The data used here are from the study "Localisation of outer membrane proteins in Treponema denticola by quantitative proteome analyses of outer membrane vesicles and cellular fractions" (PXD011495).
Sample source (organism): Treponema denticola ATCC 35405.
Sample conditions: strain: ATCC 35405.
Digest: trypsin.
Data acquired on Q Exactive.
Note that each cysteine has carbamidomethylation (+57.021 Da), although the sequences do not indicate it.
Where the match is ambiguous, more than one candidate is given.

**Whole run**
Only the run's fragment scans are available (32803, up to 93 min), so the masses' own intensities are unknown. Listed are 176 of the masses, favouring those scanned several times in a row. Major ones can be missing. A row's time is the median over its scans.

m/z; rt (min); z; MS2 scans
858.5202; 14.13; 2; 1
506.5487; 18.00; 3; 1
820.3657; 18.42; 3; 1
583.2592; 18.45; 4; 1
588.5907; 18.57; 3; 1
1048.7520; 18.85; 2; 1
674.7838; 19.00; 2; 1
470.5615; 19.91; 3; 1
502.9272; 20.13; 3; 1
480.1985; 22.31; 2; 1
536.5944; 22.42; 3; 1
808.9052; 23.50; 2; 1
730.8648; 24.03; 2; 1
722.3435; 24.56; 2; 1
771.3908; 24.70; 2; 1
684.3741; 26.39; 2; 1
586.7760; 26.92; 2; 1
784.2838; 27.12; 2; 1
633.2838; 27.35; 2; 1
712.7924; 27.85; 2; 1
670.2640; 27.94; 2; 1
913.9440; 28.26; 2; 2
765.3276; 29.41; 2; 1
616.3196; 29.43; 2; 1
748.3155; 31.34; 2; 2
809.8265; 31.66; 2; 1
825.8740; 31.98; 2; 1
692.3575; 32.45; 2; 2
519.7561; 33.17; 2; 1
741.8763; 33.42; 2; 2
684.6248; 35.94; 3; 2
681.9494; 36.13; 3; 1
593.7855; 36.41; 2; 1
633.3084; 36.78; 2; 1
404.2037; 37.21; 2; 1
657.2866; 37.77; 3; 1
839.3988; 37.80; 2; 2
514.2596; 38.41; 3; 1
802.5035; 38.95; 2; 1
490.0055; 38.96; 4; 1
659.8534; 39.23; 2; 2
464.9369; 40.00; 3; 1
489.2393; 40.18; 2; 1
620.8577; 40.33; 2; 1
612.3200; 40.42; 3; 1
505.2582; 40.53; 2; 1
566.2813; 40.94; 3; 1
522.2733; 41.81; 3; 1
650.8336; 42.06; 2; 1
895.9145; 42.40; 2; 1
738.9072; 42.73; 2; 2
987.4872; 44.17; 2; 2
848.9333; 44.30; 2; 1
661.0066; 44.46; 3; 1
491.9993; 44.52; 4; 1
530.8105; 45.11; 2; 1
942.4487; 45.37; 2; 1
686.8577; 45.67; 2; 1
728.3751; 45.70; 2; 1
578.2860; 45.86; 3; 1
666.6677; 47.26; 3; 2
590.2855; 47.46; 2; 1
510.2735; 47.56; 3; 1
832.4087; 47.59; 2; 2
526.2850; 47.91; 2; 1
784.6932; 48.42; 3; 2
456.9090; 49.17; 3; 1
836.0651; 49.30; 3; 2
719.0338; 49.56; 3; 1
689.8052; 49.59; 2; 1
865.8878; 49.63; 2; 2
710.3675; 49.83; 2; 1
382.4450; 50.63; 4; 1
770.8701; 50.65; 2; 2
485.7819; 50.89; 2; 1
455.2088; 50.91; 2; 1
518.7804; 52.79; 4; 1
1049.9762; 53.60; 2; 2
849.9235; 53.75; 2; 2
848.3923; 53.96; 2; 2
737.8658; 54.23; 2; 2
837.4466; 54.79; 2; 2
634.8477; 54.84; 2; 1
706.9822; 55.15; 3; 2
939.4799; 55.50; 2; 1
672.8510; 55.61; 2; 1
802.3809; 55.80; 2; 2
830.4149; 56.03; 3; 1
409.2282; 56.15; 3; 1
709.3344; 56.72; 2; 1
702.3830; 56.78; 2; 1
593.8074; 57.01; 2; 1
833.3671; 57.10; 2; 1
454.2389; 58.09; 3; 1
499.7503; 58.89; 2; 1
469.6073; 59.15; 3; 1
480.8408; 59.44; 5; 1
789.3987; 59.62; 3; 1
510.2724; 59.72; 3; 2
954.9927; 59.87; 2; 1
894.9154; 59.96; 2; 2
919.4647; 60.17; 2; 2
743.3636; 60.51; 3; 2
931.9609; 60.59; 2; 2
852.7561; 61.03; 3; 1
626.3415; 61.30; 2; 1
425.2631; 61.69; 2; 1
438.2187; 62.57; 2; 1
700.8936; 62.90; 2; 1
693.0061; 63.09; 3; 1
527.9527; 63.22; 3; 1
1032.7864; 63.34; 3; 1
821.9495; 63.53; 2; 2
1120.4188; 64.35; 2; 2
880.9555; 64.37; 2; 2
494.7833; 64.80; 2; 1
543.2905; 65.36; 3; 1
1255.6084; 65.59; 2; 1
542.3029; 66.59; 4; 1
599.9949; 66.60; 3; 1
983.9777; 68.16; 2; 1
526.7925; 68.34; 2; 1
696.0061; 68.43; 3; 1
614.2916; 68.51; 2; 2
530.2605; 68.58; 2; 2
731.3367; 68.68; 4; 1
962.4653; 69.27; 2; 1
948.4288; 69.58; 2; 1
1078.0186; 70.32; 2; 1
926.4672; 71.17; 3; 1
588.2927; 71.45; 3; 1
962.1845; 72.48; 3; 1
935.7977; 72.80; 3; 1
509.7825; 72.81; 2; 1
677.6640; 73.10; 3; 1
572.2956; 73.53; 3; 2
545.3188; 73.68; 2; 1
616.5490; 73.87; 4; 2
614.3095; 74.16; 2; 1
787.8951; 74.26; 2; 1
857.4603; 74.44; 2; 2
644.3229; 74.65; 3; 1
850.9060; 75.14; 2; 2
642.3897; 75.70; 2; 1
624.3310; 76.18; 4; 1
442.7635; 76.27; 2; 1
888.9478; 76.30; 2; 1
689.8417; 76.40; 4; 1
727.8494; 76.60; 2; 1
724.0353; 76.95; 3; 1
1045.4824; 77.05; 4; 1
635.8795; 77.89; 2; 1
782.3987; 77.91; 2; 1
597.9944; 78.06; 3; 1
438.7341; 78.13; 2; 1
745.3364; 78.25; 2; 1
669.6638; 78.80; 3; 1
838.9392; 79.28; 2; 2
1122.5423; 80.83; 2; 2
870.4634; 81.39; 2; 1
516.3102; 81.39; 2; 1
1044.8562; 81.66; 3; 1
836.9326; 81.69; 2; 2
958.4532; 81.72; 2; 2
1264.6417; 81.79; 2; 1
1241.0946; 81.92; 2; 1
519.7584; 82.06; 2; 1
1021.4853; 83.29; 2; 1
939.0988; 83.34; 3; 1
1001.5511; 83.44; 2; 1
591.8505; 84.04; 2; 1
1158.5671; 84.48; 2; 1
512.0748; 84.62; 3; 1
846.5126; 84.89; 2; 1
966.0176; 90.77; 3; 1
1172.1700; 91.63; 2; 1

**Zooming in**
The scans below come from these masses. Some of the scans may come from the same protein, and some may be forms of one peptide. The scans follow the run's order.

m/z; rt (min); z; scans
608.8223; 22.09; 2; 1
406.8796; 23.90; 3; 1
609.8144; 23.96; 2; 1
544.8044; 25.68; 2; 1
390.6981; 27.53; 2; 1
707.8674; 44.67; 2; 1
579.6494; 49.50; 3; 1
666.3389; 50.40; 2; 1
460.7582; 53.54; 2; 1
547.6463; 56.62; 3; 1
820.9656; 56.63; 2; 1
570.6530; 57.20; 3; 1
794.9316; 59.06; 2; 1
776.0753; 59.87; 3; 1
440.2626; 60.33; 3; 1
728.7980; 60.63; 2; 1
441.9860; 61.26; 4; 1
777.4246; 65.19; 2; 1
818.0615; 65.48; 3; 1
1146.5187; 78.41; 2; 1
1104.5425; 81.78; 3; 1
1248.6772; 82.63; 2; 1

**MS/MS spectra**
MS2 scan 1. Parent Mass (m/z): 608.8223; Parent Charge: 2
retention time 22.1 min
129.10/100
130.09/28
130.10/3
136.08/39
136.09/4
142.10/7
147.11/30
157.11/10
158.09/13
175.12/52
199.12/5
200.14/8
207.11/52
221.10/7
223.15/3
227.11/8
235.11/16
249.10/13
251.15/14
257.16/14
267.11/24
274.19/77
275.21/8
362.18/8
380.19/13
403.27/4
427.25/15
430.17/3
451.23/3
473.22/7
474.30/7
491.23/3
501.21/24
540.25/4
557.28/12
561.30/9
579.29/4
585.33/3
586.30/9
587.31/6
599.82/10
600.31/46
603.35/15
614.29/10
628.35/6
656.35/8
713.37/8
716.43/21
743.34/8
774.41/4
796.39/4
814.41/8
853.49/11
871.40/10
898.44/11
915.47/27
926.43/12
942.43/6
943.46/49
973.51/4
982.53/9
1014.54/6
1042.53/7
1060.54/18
Ion assignments: 274.19 [y_2] | 175.12 [y_1] | 943.46 [b_9] | 600.31 [precursor-NH3++] | 915.47 [a_9] | 1060.54 [y_10] | 257.16 [y_2-NH3] | 158.09 [y_1-NH3] | 557.28 [b_5] | 926.43 [b_9-NH3] | 157.11 [y_1-H2O] | 599.82 [precursor-H2O++] | 561.30 [y_5] | 227.11 [b_2-NH3] | 656.35 [b_6] | 713.37 [b_7] | 1042.53 [b_10] | 628.35 [a_6] | 774.41 [y_7] | 973.51 [y_9] | 540.25 [b_5-NH3]
Putative IDs:
1. RSQANVGTEVR - 0.99
Likely co-fragmented peptide: AYEHLEAGAKK, charge 2, m/z 608.82; its peaks: 147.11 [y_1] | 235.11 [b_2] | 275.21 [y_2] | 403.27 [y_4] | 474.30 [y_5] | 501.21 [b_4] | 603.35 [y_6] | 614.29 [b_5] | 716.43 [y_7] | 743.34 [b_6] | 853.49 [y_8] | 942.43 [b_9] | 982.53 [y_9]

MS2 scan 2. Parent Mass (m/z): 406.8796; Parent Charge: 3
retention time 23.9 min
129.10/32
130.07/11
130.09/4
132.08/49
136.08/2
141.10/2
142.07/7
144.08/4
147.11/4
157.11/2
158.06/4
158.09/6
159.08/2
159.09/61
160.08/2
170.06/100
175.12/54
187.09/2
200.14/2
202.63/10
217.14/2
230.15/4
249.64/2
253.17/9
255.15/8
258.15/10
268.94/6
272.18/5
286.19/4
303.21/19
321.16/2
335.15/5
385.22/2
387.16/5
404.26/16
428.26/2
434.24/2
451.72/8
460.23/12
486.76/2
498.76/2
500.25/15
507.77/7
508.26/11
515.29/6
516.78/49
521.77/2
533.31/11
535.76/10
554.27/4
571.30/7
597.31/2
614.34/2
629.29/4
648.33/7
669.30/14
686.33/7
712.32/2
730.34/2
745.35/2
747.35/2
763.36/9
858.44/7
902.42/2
Ion assignments: 159.09 [imm(W)] | 175.12 [y_1] | 516.78 [y_8++] | 303.21 [y_2] | 404.26 [y_3] | 500.25 [IRDD internal] | 669.30 [b_5-NH3] | 460.23 [y_7++] | 508.26 [y_8-NH3++] | 533.31 [y_4] | 202.63 [y_3++] | 258.15 [y_4-H2O++] | 763.36 [y_6] | 451.72 [y_7-NH3++] | 686.33 [b_5] | 507.77 [y_8-H2O++] | 571.30 [b_4] | 648.33 [y_5] | 158.09 [y_1-NH3] | 515.29 [y_4-H2O] | 272.18 [a_2] | 335.15 [b_5-NH3++] | 387.16 [RDD internal] | 286.19 [y_2-NH3] | 230.15 [TK internal] | 554.27 [b_4-NH3] | 745.35 [y_6-H2O] | 385.22 [IRD internal] | 157.11 [y_1-H2O]
Putative IDs:
1. WIRDDETKR - 0.99

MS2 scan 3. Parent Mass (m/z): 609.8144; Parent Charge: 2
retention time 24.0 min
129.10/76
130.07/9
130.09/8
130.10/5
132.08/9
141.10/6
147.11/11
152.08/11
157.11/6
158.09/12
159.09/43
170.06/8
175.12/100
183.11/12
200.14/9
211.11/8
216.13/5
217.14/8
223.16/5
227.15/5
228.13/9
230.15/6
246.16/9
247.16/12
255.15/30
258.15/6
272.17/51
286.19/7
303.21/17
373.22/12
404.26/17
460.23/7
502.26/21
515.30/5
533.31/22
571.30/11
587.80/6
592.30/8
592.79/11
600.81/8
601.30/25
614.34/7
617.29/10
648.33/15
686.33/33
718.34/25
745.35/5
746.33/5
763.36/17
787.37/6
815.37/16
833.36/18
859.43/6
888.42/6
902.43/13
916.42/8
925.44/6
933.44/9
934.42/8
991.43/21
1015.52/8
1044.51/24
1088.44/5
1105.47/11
Same neutral mass as scan 2, at another charge and at about the same time. Recurring here: that scan's b_5, y_1, y_2, y_3, y_4, y_5, y_6 and y_7++.
Ion assignments: 175.12 [y_1] | 272.17 [a_2] | 159.09 [imm(W)] | 686.33 [b_5] | 601.30 [precursor-NH3++] | 1044.51 [b_8] | 533.31 [y_4] | 763.36 [y_6] | 404.26 [y_3] | 303.21 [y_2] | 815.37 [b_6] | 648.33 [y_5] | 902.43 [y_7-NH3] | 158.09 [y_1-NH3] | 571.30 [b_4] | 1015.52 [y_8-NH3] | 600.81 [precursor-H2O++] | 916.42 [b_7] | 286.19 [y_2-NH3] | 460.23 [y_7++] | 157.11 [y_1-H2O] | 888.42 [a_7] | 787.37 [a_6] | 230.15 [TK internal] | 515.30 [y_4-H2O] | 746.33 [y_6-NH3] | 745.35 [y_6-H2O]
Putative IDs:
1. WIRDDETKR - 0.99

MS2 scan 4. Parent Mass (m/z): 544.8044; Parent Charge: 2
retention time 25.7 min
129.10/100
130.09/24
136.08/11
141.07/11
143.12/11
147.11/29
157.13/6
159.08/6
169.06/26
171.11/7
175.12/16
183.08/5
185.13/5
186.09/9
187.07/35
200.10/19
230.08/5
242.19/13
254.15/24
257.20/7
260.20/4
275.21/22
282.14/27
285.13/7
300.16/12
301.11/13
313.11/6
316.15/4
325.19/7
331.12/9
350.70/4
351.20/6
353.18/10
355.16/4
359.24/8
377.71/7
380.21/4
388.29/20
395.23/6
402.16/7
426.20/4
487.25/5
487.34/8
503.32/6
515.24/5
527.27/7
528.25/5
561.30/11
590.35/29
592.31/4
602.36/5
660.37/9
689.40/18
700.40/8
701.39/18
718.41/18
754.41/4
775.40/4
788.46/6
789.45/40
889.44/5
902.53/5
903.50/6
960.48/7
Ion assignments: 129.10 [y_1-H2O] | 789.45 [y_7] | 187.07 [b_2] | 147.11 [y_1] | 590.35 [y_5] | 282.14 [b_3-H2O] | 169.06 [b_2-H2O] | 130.09 [y_1-NH3] | 275.21 [y_2] | 388.29 [y_3] | 200.10 [AQ internal] | 701.39 [y_6-NH3] | 718.41 [y_6] | 242.19 [LK internal] | 300.16 [b_3] | 143.12 [GL-CO internal] | 353.18 [b_4-H2O] | 331.12 [QSD internal] | 700.40 [y_6-H2O] | 171.11 [GL internal] | 402.16 [AQSD internal] | 257.20 [y_2-H2O] | 157.13 [LA-CO internal] | 395.23 [y_7++] | 503.32 [y_4] | 159.08 [a_2] | 313.11 [QSD-H2O internal] | 351.20 [y_6-NH3++] | 185.13 [LA internal] | 902.53 [y_8] | 316.15 [SDL internal] | 350.70 [y_6-H2O++]
Putative IDs:
1. EGLAQSDLKK - 0.90

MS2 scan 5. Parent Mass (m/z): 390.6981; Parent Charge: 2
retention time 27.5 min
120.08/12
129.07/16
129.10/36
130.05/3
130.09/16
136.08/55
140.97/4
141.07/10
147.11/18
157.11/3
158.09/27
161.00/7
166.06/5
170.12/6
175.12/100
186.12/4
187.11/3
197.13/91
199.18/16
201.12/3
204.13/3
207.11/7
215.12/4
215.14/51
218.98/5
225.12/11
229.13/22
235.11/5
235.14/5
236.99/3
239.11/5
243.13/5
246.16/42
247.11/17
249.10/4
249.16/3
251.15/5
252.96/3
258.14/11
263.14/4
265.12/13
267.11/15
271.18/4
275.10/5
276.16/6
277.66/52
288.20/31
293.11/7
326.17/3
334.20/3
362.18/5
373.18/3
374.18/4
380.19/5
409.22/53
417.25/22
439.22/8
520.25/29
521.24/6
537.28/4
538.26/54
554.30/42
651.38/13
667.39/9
Ion assignments: -
Putative IDs: none found

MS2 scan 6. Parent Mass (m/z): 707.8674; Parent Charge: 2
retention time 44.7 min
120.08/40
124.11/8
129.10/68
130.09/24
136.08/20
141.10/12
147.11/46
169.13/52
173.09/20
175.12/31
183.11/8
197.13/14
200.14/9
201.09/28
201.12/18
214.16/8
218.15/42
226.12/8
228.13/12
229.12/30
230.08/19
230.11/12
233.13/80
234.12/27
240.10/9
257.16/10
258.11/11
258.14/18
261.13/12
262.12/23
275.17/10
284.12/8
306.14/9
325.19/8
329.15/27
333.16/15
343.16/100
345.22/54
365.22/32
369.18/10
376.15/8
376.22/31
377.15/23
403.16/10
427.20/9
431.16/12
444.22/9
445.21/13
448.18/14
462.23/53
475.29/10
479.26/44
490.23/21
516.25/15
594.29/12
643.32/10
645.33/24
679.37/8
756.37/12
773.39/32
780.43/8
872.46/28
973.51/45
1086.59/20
Ion assignments: 345.22 [y_3] | 973.51 [y_9] | 773.39 [y_7] | 175.12 [y_1] | 872.46 [y_8] | 201.09 [b_2] | 329.15 [b_3] | 645.33 [y_6] | 1086.59 [y_10] | 173.09 [a_2] | 756.37 [y_7-NH3]
Putative IDs:
1. AEQLTVQANN(+0.98)GLR - 0.98

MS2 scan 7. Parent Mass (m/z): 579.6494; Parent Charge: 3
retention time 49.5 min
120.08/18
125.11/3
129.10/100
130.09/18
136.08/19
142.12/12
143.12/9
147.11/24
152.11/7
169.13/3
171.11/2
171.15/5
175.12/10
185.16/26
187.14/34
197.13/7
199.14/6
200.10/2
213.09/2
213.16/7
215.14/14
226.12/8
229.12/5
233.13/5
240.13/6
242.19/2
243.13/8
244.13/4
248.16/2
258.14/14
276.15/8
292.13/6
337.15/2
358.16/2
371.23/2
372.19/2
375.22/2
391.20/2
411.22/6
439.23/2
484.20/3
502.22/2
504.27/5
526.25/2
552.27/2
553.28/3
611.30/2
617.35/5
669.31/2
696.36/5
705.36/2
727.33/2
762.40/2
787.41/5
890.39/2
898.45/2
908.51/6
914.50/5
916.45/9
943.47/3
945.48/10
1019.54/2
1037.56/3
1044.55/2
Ion assignments: 129.10 [y_1-H2O] | 187.14 [a_2] | 147.11 [y_1] | 136.08 [imm(Y)] | 130.09 [y_1-NH3] | 258.14 [y_2-H2O] | 215.14 [b_2] | 276.15 [y_2] | 197.13 [b_2-H2O] | 908.51 [y_7] | 504.27 [y_4] | 617.35 [y_5] | 787.41 [b_13-NH3++] | 696.36 [y_11-H2O++] | 1037.56 [y_8] | 371.23 [KIE internal] | 375.22 [y_3] | 1019.54 [y_8-H2O] | 502.22 [EDKE internal] | 358.16 [IED internal] | 705.36 [y_11++]
Putative IDs:
1. LTIEDKEYKIEVEK - 0.99

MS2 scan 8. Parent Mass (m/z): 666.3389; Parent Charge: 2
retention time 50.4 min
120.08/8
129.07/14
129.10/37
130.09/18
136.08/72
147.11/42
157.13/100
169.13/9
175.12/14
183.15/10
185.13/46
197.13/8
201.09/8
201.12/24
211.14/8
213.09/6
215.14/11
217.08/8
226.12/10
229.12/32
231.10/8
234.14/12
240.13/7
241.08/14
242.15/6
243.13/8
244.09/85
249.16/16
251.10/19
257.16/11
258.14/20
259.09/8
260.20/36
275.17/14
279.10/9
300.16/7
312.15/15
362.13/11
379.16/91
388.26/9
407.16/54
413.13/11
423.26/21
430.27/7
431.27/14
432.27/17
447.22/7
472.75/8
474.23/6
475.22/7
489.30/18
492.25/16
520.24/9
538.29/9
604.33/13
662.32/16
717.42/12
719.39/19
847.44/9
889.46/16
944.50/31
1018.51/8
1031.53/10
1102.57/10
Ion assignments: 157.13 [a_2] | 185.13 [b_2] | 147.11 [y_1] | 129.10 [y_1-H2O] | 258.14 [y_2-NH3] | 489.30 [y_4] | 130.09 [y_1-NH3] | 889.46 [y_8] | 275.17 [y_2] | 604.33 [y_5] | 717.42 [y_6] | 257.16 [y_2-H2O] | 388.26 [y_3] | 1018.51 [y_9]
Putative IDs:
1. ALEEGDLDTLQK - 0.99

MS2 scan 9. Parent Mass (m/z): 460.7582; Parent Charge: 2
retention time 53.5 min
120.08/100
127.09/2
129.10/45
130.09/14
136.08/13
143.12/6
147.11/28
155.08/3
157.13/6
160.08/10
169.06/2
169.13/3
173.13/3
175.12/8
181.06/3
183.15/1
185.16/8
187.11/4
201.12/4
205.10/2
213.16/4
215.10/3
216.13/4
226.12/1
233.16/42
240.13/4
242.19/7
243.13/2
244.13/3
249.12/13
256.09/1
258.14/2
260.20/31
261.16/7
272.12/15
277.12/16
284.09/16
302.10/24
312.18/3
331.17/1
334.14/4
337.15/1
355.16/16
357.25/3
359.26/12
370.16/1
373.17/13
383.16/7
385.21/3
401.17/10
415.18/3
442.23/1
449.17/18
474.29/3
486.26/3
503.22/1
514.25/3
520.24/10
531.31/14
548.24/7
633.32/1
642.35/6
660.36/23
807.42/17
Ion assignments: 120.08 [imm(F)] | 129.10 [y_1-H2O] | 233.16 [a_2] | 260.20 [y_2] | 147.11 [y_1] | 302.10 [EGD internal] | 660.36 [y_6] | 449.17 [FEGD internal] | 807.42 [y_7] | 277.12 [FE internal] | 284.09 [EGD-H2O internal] | 272.12 [GDV internal] | 130.09 [y_1-NH3] | 531.31 [y_5] | 249.12 [FE-CO internal] | 359.26 [y_3] | 401.17 [EGDV internal] | 185.16 [VL-CO internal] | 242.19 [y_2-H2O] | 261.16 [b_2] | 642.35 [y_6-H2O] | 213.16 [VL internal] | 187.11 [DV-CO internal] | 334.14 [FEG internal] | 474.29 [y_4] | 215.10 [DV internal] | 385.21 [GDVL internal]
Putative IDs:
1. IFEGDVLK - 0.99

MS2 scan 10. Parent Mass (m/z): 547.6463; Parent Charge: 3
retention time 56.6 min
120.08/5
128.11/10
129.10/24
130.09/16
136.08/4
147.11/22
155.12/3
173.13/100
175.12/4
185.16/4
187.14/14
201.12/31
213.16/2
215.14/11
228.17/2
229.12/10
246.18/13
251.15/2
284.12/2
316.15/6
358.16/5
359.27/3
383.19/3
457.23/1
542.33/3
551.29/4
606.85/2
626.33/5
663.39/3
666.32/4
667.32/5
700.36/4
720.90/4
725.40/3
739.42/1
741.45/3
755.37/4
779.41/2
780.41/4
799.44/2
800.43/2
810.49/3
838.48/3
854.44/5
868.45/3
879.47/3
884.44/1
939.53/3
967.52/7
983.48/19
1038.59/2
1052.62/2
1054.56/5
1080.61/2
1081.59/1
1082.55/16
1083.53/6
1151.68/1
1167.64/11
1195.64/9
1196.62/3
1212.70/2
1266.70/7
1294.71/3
Ion assignments: 173.13 [a_2] | 201.12 [b_2] | 129.10 [y_1-H2O] | 147.11 [y_1] | 130.09 [y_1-NH3] | 246.18 [y_2] | 229.12 [DL internal] | 316.15 [b_3] | 358.16 [DLE internal] | 1054.56 [b_10] | 185.16 [VI-CO internal] | 720.90 [y_13++] | 383.19 [PGEV internal] | 741.45 [y_7] | 359.27 [y_3] | 663.39 [y_12++] | 542.33 [y_10++] | 606.85 [y_11++] | 228.17 [y_2-H2O] | 1212.70 [y_11] | 284.12 [PGE internal] | 213.16 [VI internal] | 457.23 [VDLE internal]
Putative IDs:
1. TVDLEVSRPGEVIVK - 0.99

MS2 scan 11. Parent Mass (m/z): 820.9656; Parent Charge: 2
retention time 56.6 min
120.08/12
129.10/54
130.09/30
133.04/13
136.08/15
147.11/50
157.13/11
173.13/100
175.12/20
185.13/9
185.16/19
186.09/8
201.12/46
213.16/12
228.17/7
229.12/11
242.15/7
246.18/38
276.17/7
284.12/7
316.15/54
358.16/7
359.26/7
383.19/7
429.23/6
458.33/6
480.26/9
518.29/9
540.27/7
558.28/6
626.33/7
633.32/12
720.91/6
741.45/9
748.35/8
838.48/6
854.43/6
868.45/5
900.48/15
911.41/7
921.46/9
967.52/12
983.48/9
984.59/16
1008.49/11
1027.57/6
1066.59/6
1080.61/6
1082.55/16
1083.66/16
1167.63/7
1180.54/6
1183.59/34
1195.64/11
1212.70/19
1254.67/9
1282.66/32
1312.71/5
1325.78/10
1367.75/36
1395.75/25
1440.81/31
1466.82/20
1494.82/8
Same neutral mass as scan 10, at another charge and at about the same time. Recurring here: that scan's b_2, b_3, y_1, y_2, y_3, y_7, y_11 and y_13++.
Ion assignments: 173.13 [a_2] | 316.15 [b_3] | 129.10 [y_1-H2O] | 147.11 [y_1] | 201.12 [b_2] | 246.18 [y_2] | 1367.75 [a_13] | 1183.59 [b_11] | 1282.66 [b_12] | 1440.81 [y_13] | 130.09 [y_1-NH3] | 1395.75 [b_13] | 1466.82 [a_14] | 185.16 [VI-CO internal] | 1212.70 [y_11] | 984.59 [y_9] | 900.48 [b_8] | 213.16 [VI internal] | 633.32 [b_12-NH3++] | 229.12 [DL internal] | 1325.78 [y_12] | 741.45 [y_7] | 1254.67 [a_12] | 1494.82 [b_14] | 284.12 [PGE internal] | 359.26 [y_3] | 228.17 [y_2-H2O] | 358.16 [DLE internal] | 540.27 [b_5-H2O] | 383.19 [PGEV internal] | 558.28 [b_5] | 429.23 [b_4] | 458.33 [y_4] | 720.91 [y_13++]
Putative IDs:
1. TVDLEVSRPGEVIVK - 0.99

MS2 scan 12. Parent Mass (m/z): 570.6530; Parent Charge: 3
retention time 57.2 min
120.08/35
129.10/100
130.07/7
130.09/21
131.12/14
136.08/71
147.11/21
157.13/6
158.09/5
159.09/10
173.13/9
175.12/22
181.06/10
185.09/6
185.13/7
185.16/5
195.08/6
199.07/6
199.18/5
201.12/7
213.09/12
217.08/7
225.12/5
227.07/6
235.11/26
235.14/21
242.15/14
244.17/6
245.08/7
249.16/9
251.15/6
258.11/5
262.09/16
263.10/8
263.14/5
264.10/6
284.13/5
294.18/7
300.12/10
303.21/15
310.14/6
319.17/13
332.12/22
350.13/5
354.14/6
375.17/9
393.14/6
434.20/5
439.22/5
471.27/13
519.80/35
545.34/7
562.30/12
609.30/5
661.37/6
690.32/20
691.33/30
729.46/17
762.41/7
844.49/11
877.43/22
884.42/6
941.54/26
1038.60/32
Ion assignments: 519.80 [y_9++] | 1038.60 [y_9] | 941.54 [y_8] | 175.12 [y_1] | 729.46 [y_6] | 303.21 [y_2] | 242.15 [b_2] | 471.27 [y_8++] | 844.49 [y_7] | 545.34 [y_4] | 310.14 [PPD internal] | 225.12 [b_2-NH3] | 284.13 [PDA internal] | 158.09 [y_1-NH3]
Putative IDs:
1. IQETSLPPDALLEKR - 0.99

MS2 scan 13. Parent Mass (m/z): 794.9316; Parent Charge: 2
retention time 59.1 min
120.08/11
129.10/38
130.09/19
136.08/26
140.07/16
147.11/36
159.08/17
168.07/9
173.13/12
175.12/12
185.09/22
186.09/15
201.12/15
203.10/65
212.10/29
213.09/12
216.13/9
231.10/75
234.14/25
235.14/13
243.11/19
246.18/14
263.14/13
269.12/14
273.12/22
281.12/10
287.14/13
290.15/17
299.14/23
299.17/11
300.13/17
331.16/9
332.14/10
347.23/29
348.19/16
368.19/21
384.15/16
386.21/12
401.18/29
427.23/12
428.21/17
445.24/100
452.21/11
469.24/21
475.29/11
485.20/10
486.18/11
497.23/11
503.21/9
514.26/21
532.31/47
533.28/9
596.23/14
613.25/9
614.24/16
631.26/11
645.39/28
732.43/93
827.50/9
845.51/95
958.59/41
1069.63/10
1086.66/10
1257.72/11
Ion assignments: 845.51 [y_8] | 732.43 [y_7] | 231.10 [b_2] | 203.10 [a_2] | 532.31 [y_5] | 958.59 [y_9] | 129.10 [y_1-H2O] | 147.11 [y_1] | 347.23 [y_3] | 401.18 [TGNQ internal] | 645.39 [y_6] | 273.12 [TGN internal] | 130.09 [y_1-NH3] | 243.11 [NQ internal] | 300.13 [GNQ internal] | 159.08 [TG internal] | 614.24 [b_6-NH3] | 201.12 [IS internal] | 186.09 [GQ internal] | 246.18 [y_2] | 269.12 [GQT-H2O internal] | 287.14 [GQT internal] | 173.13 [IS-CO internal] | 213.09 [b_2-H2O] | 475.29 [y_4] | 486.18 [b_5-NH3] | 299.17 [LGQ internal] | 631.26 [b_6] | 1257.72 [y_12] | 332.14 [b_3] | 485.20 [b_5-H2O] | 1086.66 [y_10] | 1069.63 [y_10-NH3] | 503.21 [b_5] | 613.25 [b_6-H2O] | 827.50 [y_8-H2O]
Putative IDs:
1. TETGNQIISLGQTVK - 0.99

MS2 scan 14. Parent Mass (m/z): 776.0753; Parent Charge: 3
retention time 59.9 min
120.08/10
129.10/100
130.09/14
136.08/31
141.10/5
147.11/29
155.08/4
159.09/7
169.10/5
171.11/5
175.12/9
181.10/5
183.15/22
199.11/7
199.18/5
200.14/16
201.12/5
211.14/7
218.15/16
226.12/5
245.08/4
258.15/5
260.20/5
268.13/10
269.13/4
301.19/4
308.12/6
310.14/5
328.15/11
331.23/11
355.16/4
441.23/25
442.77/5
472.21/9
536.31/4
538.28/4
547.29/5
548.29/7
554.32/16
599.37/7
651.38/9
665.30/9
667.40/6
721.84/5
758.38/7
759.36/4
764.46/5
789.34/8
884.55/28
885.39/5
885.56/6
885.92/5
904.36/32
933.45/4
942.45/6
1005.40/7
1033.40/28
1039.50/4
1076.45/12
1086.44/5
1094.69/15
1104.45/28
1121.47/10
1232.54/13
Ion assignments: 129.10 [y_1-H2O] | 904.36 [b_8] | 147.11 [y_1] | 884.55 [y_8] | 1033.40 [b_9] | 1104.45 [b_10] | 441.23 [IPTE internal] | 218.15 [y_2] | 554.32 [PTELI internal] | 200.14 [y_2-H2O] | 1094.69 [y_10] | 130.09 [y_1-NH3] | 1232.54 [b_11] | 1076.45 [a_10] | 328.15 [PTE internal] | 331.23 [y_3] | 665.30 [b_12++] | 472.21 [b_4] | 651.38 [PIPTEL internal] | 789.34 [b_7] | 667.40 [PTELIL internal] | 721.84 [b_13++] | 310.14 [PTE-H2O internal] | 442.77 [y_8++] | 1086.44 [b_10-H2O] | 201.12 [y_2-NH3] | 269.13 [b_2-NH3] | 933.45 [b_17-NH3++] | 538.28 [PIPTE internal]
Putative IDs:
1. ERADTSEDEAKPIPTELILAK - 0.99

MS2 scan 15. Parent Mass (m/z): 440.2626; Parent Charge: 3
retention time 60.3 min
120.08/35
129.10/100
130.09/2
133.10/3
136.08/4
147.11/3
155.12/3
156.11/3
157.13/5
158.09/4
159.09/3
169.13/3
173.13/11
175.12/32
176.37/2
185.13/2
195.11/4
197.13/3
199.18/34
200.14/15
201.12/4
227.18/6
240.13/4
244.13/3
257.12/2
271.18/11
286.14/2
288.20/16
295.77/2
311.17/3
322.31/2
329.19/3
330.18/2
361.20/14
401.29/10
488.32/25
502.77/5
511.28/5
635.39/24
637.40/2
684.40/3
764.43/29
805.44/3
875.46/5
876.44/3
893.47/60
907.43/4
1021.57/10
Ion assignments: 893.47 [y_7] | 120.08 [imm(F)] | 199.18 [a_2] | 175.12 [y_1] | 764.43 [y_6] | 488.32 [y_4] | 635.39 [y_5] | 288.20 [y_2] | 200.14 [AK internal] | 271.18 [y_2-NH3] | 173.13 [SI-CO internal] | 401.29 [y_3] | 1021.57 [y_8] | 227.18 [b_2] | 875.46 [y_7-H2O] | 502.77 [y_8-NH3++] | 157.13 [LA-CO internal] | 511.28 [y_8++] | 201.12 [SI internal] | 158.09 [y_1-NH3] | 876.44 [y_7-NH3] | 684.40 [b_6] | 185.13 [LA internal]
Putative IDs:
1. LLAKEEFSIIR - 0.99

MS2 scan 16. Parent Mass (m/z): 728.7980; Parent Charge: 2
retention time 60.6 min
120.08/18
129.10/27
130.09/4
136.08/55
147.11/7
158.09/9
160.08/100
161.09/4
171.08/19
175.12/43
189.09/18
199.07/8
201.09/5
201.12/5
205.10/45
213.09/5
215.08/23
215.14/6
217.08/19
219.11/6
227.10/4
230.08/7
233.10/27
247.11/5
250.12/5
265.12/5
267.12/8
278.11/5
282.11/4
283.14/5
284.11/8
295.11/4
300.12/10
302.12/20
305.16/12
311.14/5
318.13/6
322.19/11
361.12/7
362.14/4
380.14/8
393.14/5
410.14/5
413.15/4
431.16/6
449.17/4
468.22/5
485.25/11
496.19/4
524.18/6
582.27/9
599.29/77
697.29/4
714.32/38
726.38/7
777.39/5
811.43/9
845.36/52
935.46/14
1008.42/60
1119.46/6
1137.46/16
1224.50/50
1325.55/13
Ion assignments: 599.29 [y_4] | 1008.42 [y_7] | 136.08 [imm(Y)] | 845.36 [y_6] | 1224.50 [y_9] | 205.10 [a_2] | 175.12 [y_1] | 714.32 [y_5] | 233.10 [b_2] | 215.08 [b_2-H2O] | 302.12 [b_3-H2O] | 217.08 [SE internal] | 171.08 [TS-H2O internal] | 120.08 [imm(F)] | 189.09 [TS internal] | 1137.46 [y_8] | 1325.55 [y_10] | 305.16 [y_2-NH3] | 485.25 [y_3] | 322.19 [y_2] | 300.12 [TSE-H2O internal] | 582.27 [y_4-NH3] | 158.09 [y_1-NH3] | 380.14 [SEY internal] | 267.12 [YM-CO internal] | 199.07 [SE-H2O internal] | 361.12 [MDN internal] | 230.08 [DN internal] | 1119.46 [y_8-H2O] | 431.16 [b_4-H2O] | 318.13 [TSE internal] | 524.18 [YMDN internal] | 393.14 [DNY internal] | 250.12 [NY-CO internal] | 283.14 [YF-CO internal] | 410.14 [YMD internal] | 278.11 [NY internal] | 311.14 [YF internal] | 468.22 [y_3-NH3] | 697.29 [y_5-NH3] | 161.09 [TS-CO internal] | 362.14 [SEY-H2O internal] | 295.11 [YM internal] | 449.17 [b_4]
Putative IDs:
1. MTSEYMDNYFR - 0.99

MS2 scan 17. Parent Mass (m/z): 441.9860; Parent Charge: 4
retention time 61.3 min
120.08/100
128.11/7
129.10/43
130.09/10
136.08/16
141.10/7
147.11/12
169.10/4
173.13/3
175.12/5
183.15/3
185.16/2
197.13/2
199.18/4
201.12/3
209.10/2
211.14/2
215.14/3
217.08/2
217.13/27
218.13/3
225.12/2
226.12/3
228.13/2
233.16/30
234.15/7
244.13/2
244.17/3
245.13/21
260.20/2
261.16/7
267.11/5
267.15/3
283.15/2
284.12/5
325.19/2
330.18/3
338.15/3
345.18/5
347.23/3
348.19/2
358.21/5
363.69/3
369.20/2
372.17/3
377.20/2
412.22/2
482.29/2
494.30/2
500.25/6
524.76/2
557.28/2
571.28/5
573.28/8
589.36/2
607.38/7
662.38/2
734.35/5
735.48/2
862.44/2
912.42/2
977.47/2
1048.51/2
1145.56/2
Ion assignments: 120.08 [imm(F)] | 129.10 [y_1-H2O] | 233.16 [a_2] | 217.13 [PF-CO internal] | 245.13 [PF internal] | 136.08 [imm(Y)] | 147.11 [y_1] | 130.09 [y_1-NH3] | 573.28 [y_10++] | 234.15 [y_2] | 141.10 [PA-CO internal] | 261.16 [b_2] | 500.25 [y_4] | 734.35 [y_6] | 358.21 [b_3] | 571.28 [y_5] | 345.18 [y_3-H2O] | 267.11 [HE internal] | 284.12 [PAD internal] | 169.10 [PA internal] | 183.15 [LP-CO internal] | 338.15 [AHE internal] | 412.22 [PADK internal] | 1048.51 [y_9] | 862.44 [y_7] | 1145.56 [y_10] | 977.47 [y_8] | 209.10 [AH internal] | 211.14 [LP internal] | 244.13 [DK internal] | 524.76 [y_9++] | 217.08 [ES internal]
Putative IDs:
1. FLPFLPADKYAHESK with an M+2 precursor - 0.99

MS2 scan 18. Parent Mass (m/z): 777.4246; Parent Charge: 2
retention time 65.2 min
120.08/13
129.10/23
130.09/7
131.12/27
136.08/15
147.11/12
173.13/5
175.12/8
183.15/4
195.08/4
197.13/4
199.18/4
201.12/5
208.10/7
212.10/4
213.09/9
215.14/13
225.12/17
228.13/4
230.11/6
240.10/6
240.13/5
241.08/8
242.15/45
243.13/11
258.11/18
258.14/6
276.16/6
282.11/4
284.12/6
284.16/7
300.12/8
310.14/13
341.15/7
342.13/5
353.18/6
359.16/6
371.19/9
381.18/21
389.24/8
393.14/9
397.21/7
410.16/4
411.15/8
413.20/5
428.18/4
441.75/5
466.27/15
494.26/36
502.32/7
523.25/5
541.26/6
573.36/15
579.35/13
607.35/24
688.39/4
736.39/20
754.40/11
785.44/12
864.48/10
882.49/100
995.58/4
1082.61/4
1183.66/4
Compared with scan 12, the neutral mass is about 156.10 Da lighter. The peaks in common include scan 12's b_2. Shifted by that mass: that scan's y_2 to 147.11 (y_1 here), y_4 to 389.24 (y_3 here), y_6 to 573.36 (y_5 here), y_7 to 688.39 (y_6 here), y_8 to 785.44 (y_7 here).
Ion assignments: 882.49 [y_8] | 242.15 [b_2] | 494.26 [PPDAL internal] | 607.35 [PPDALL internal] | 129.10 [y_1-H2O] | 381.18 [PPDA internal] | 225.12 [b_2-NH3] | 573.36 [y_5] | 310.14 [PPD internal] | 785.44 [y_7] | 147.11 [y_1] | 864.48 [y_8-H2O] | 371.19 [b_3] | 389.24 [y_3] | 341.15 [QET-H2O internal] | 130.09 [y_1-NH3] | 397.21 [PDAL internal] | 502.32 [y_4] | 359.16 [QET internal] | 284.12 [PDA internal] | 541.26 [b_5-H2O] | 353.18 [b_3-H2O] | 258.14 [y_2-H2O] | 276.16 [y_2] | 441.75 [y_8++] | 995.58 [y_9] | 688.39 [y_6] | 1082.61 [y_10] | 1183.66 [y_11]
Putative IDs:
1. IQETSLPPDALLEK - 0.99

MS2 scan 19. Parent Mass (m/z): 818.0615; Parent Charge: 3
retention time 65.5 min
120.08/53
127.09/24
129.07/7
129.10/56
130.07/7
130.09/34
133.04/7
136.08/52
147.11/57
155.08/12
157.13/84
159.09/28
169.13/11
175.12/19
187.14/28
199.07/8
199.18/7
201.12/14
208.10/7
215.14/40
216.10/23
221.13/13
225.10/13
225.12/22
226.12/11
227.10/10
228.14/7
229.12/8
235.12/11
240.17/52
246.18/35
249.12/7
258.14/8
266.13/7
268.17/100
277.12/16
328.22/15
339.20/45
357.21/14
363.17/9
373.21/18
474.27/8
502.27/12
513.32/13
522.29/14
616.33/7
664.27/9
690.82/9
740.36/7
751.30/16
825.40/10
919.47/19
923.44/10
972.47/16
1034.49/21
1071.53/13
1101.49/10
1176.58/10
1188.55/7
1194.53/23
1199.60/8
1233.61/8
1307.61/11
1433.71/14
Ion assignments: -
Putative IDs: not identified

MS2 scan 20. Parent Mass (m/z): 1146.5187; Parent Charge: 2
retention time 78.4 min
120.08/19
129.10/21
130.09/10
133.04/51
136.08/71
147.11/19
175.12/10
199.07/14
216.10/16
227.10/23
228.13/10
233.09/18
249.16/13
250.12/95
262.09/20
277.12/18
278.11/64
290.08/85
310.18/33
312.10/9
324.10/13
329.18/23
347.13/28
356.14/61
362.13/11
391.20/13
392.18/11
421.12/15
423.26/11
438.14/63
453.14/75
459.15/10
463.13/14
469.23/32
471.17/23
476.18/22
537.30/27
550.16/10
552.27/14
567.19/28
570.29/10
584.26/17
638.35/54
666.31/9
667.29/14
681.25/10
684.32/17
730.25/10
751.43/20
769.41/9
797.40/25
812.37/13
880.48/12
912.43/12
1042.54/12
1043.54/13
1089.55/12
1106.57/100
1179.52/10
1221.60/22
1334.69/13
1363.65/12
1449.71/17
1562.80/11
Ion assignments: 1106.57 [y_9] | 250.12 [a_2] | 290.08 [CE internal] | 453.14 [YCE internal] | 136.08 [imm(Y)] | 278.11 [b_2] | 438.14 [b_3] | 356.14 [PEE internal] | 638.35 [y_5] | 133.04 [imm(C(cam))] | 310.18 [y_2] | 469.23 [PEEI internal] | 567.19 [b_4] | 537.30 [y_4] | 227.10 [PE internal] | 471.17 [DPEE internal] | 329.18 [ITN internal] | 1221.60 [y_10] | 129.10 [y_1-H2O] | 751.43 [y_6] | 262.09 [CE-CO internal] | 147.11 [y_1] | 1449.71 [y_12] | 684.32 [PEEITN internal] | 216.10 [TN internal] | 421.12 [b_3-NH3] | 1334.69 [y_11] | 391.20 [NLY internal] | 324.10 [YC internal] | 880.48 [y_7] | 1089.55 [y_9-NH3] | 392.18 [YLD internal] | 423.26 [y_3] | 1562.80 [y_13] | 550.16 [b_4-NH3] | 130.09 [y_1-NH3] | 228.13 [NL internal] | 730.25 [b_5]
Putative IDs:
1. NYCEYLDLDPEEITNLYK - 0.99

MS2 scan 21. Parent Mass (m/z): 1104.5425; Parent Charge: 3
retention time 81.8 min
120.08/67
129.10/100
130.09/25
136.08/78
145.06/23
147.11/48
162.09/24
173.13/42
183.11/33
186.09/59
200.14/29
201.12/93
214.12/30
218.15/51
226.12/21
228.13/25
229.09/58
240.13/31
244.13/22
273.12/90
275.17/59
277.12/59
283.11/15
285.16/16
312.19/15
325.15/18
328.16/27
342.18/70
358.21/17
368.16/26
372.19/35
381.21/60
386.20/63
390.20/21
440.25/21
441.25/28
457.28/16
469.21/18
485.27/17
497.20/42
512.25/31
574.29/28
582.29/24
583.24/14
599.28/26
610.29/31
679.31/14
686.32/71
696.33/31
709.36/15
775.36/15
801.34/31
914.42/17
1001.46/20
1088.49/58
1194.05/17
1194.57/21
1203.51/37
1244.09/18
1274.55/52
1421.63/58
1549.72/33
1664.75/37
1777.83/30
Ion assignments: 129.10 [y_1-H2O] | 201.12 [b_2] | 273.12 [SGQ internal] | 136.08 [imm(Y)] | 686.32 [y_6] | 342.18 [QVN internal] | 120.08 [imm(F)] | 386.20 [b_4] | 381.21 [y_3] | 186.09 [GQ internal] | 277.12 [FE internal] | 229.09 [NN internal] | 1421.63 [y_13] | 1088.49 [y_10] | 1274.55 [y_12] | 218.15 [y_2] | 147.11 [y_1] | 497.20 [GYFE internal] | 173.13 [a_2] | 1664.75 [y_15] | 1203.51 [y_11] | 372.19 [SGQV internal] | 183.11 [b_2-H2O] | 1549.72 [y_14] | 801.34 [y_7] | 512.25 [y_4] | 240.13 [b_3-H2O] | 696.33 [b_7-NH3] | 214.12 [VN internal] | 1777.83 [y_16] | 200.14 [y_2-H2O] | 441.25 [VNNL internal] | 328.16 [VNN internal] | 599.28 [y_5] | 130.09 [y_1-NH3] | 228.13 [QV internal] | 582.29 [b_6-NH3] | 145.06 [SG internal] | 244.13 [DK internal] | 390.20 [FEI internal] | 1001.46 [y_9] | 914.42 [y_8] | 1194.05 [y_21++] | 358.21 [a_4] | 485.27 [b_5] | 285.16 [GQV internal] | 457.28 [a_5] | 775.36 [y_14++]
Putative IDs:
1. LSGQVNNLVGYFEILDKFADSSLDSSMYAK - 0.99

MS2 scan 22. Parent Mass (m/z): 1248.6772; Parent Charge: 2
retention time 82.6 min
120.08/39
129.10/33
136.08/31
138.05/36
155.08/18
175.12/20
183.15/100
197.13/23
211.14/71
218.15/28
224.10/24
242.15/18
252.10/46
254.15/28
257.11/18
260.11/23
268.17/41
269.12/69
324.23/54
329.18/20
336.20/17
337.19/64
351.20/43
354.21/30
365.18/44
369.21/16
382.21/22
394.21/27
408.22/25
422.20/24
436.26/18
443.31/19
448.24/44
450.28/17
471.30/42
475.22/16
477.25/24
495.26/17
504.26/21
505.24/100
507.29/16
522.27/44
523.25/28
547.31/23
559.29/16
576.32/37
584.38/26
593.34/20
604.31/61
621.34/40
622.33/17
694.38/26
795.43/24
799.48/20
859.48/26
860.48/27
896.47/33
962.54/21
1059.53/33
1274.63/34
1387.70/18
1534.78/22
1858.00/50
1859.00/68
Ion assignments: 269.12 [b_3] | 1859.00 [y_16 13C] | 324.23 [PLL internal] | 1858.00 [y_16] | 252.10 [b_3-NH3] | 448.24 [y_4] | 365.18 [b_4-NH3] | 522.27 [b_6-H2O] | 471.30 [PLLF internal] | 268.17 [GPI internal] | 621.34 [b_7-H2O] | 120.08 [imm(F)] | 1274.63 [y_11] | 896.47 [y_8] | 1059.53 [y_9] | 129.10 [y_1-H2O] | 136.08 [imm(Y)] | 354.21 [a_4] | 523.25 [b_6-NH3] | 218.15 [y_2] | 584.38 [PLLFL internal] | 694.38 [y_6] | 422.20 [b_5-NH3] | 795.43 [y_7] | 547.31 [y_5] | 1534.78 [y_13] | 382.21 [b_4] | 329.18 [y_3-H2O] | 1387.70 [y_12] | 369.21 [PIGT internal]
Putative IDs:
1. NGPIGTVPLLFLSQYTTFVTEAK - 0.99

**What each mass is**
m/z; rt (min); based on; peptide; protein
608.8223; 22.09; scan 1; RSQANVGTEVR; HTH cro/C1-type domain-containing protein (Q73JG7)
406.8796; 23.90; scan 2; WIRDDETKR; HTH cro/C1-type domain-containing protein (Q73JG7)
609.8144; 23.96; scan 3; WIRDDETKR; HTH cro/C1-type domain-containing protein (Q73JG7)
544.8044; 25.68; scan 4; EGLAQSDLKK; gatC
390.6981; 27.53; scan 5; unknown; -
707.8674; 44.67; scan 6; AEQLTVQANN(+0.98)GLR; HTH cro/C1-type domain-containing protein (Q73JG7)
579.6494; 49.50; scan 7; LTIEDKEYKIEVEK; HTH cro/C1-type domain-containing protein (Q73JG7)
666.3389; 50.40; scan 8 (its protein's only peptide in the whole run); ALEEGDLDTLQK; ruvA (rests on one peptide)
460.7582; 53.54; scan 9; IFEGDVLK; HTH cro/C1-type domain-containing protein (Q73JG7)
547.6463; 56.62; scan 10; TVDLEVSRPGEVIVK; HTH cro/C1-type domain-containing protein (Q73JG7)
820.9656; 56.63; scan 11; TVDLEVSRPGEVIVK; HTH cro/C1-type domain-containing protein (Q73JG7)
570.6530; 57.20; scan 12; IQETSLPPDALLEKR; HTH cro/C1-type domain-containing protein (Q73JG7)
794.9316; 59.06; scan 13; TETGNQIISLGQTVK; HTH cro/C1-type domain-containing protein (Q73JG7)
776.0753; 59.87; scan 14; ERADTSEDEAKPIPTELILAK; dnaB
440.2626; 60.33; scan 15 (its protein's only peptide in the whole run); LLAKEEFSIIR; Lipoprotein (Q73P59) (rests on one peptide)
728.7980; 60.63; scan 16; MTSEYMDNYFR; gatC
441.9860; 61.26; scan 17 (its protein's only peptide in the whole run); FLPFLPADKYAHESK with an M+2 precursor; Uncharacterized protein (Q73N49) (rests on one peptide)
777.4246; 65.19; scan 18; IQETSLPPDALLEK; HTH cro/C1-type domain-containing protein (Q73JG7)
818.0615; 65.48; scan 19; unknown; -
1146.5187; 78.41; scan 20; NYCEYLDLDPEEITNLYK; HTH cro/C1-type domain-containing protein (Q73JG7)
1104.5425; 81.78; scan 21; LSGQVNNLVGYFEILDKFADSSLDSSMYAK; gatC
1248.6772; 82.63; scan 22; NGPIGTVPLLFLSQYTTFVTEAK; dnaB

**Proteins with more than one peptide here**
- Scans 1, 2, 3, 6, 7, 9, 10, 11, 12, 13, 18 and 20: 10 peptides of HTH cro/C1-type domain-containing protein (TDE_2608, Q73JG7). These scans cover residues 56-73, 77-91, 131-141, 160-181, 190-204, 306-318, 337-351 and 355-363 of its 372 residues.
- Scans 4, 16 and 21: 3 peptides of Glutamyl-tRNA(Gln) amidotransferase subunit C (gatC, Q73Q67). These scans cover residues 32-61 and 74-94 of its 103 residues.
- Scans 14 and 22: 2 peptides of Replicative DNA helicase (dnaB, Q73M48). These scans cover residues 398-418 and 421-443 of its 445 residues.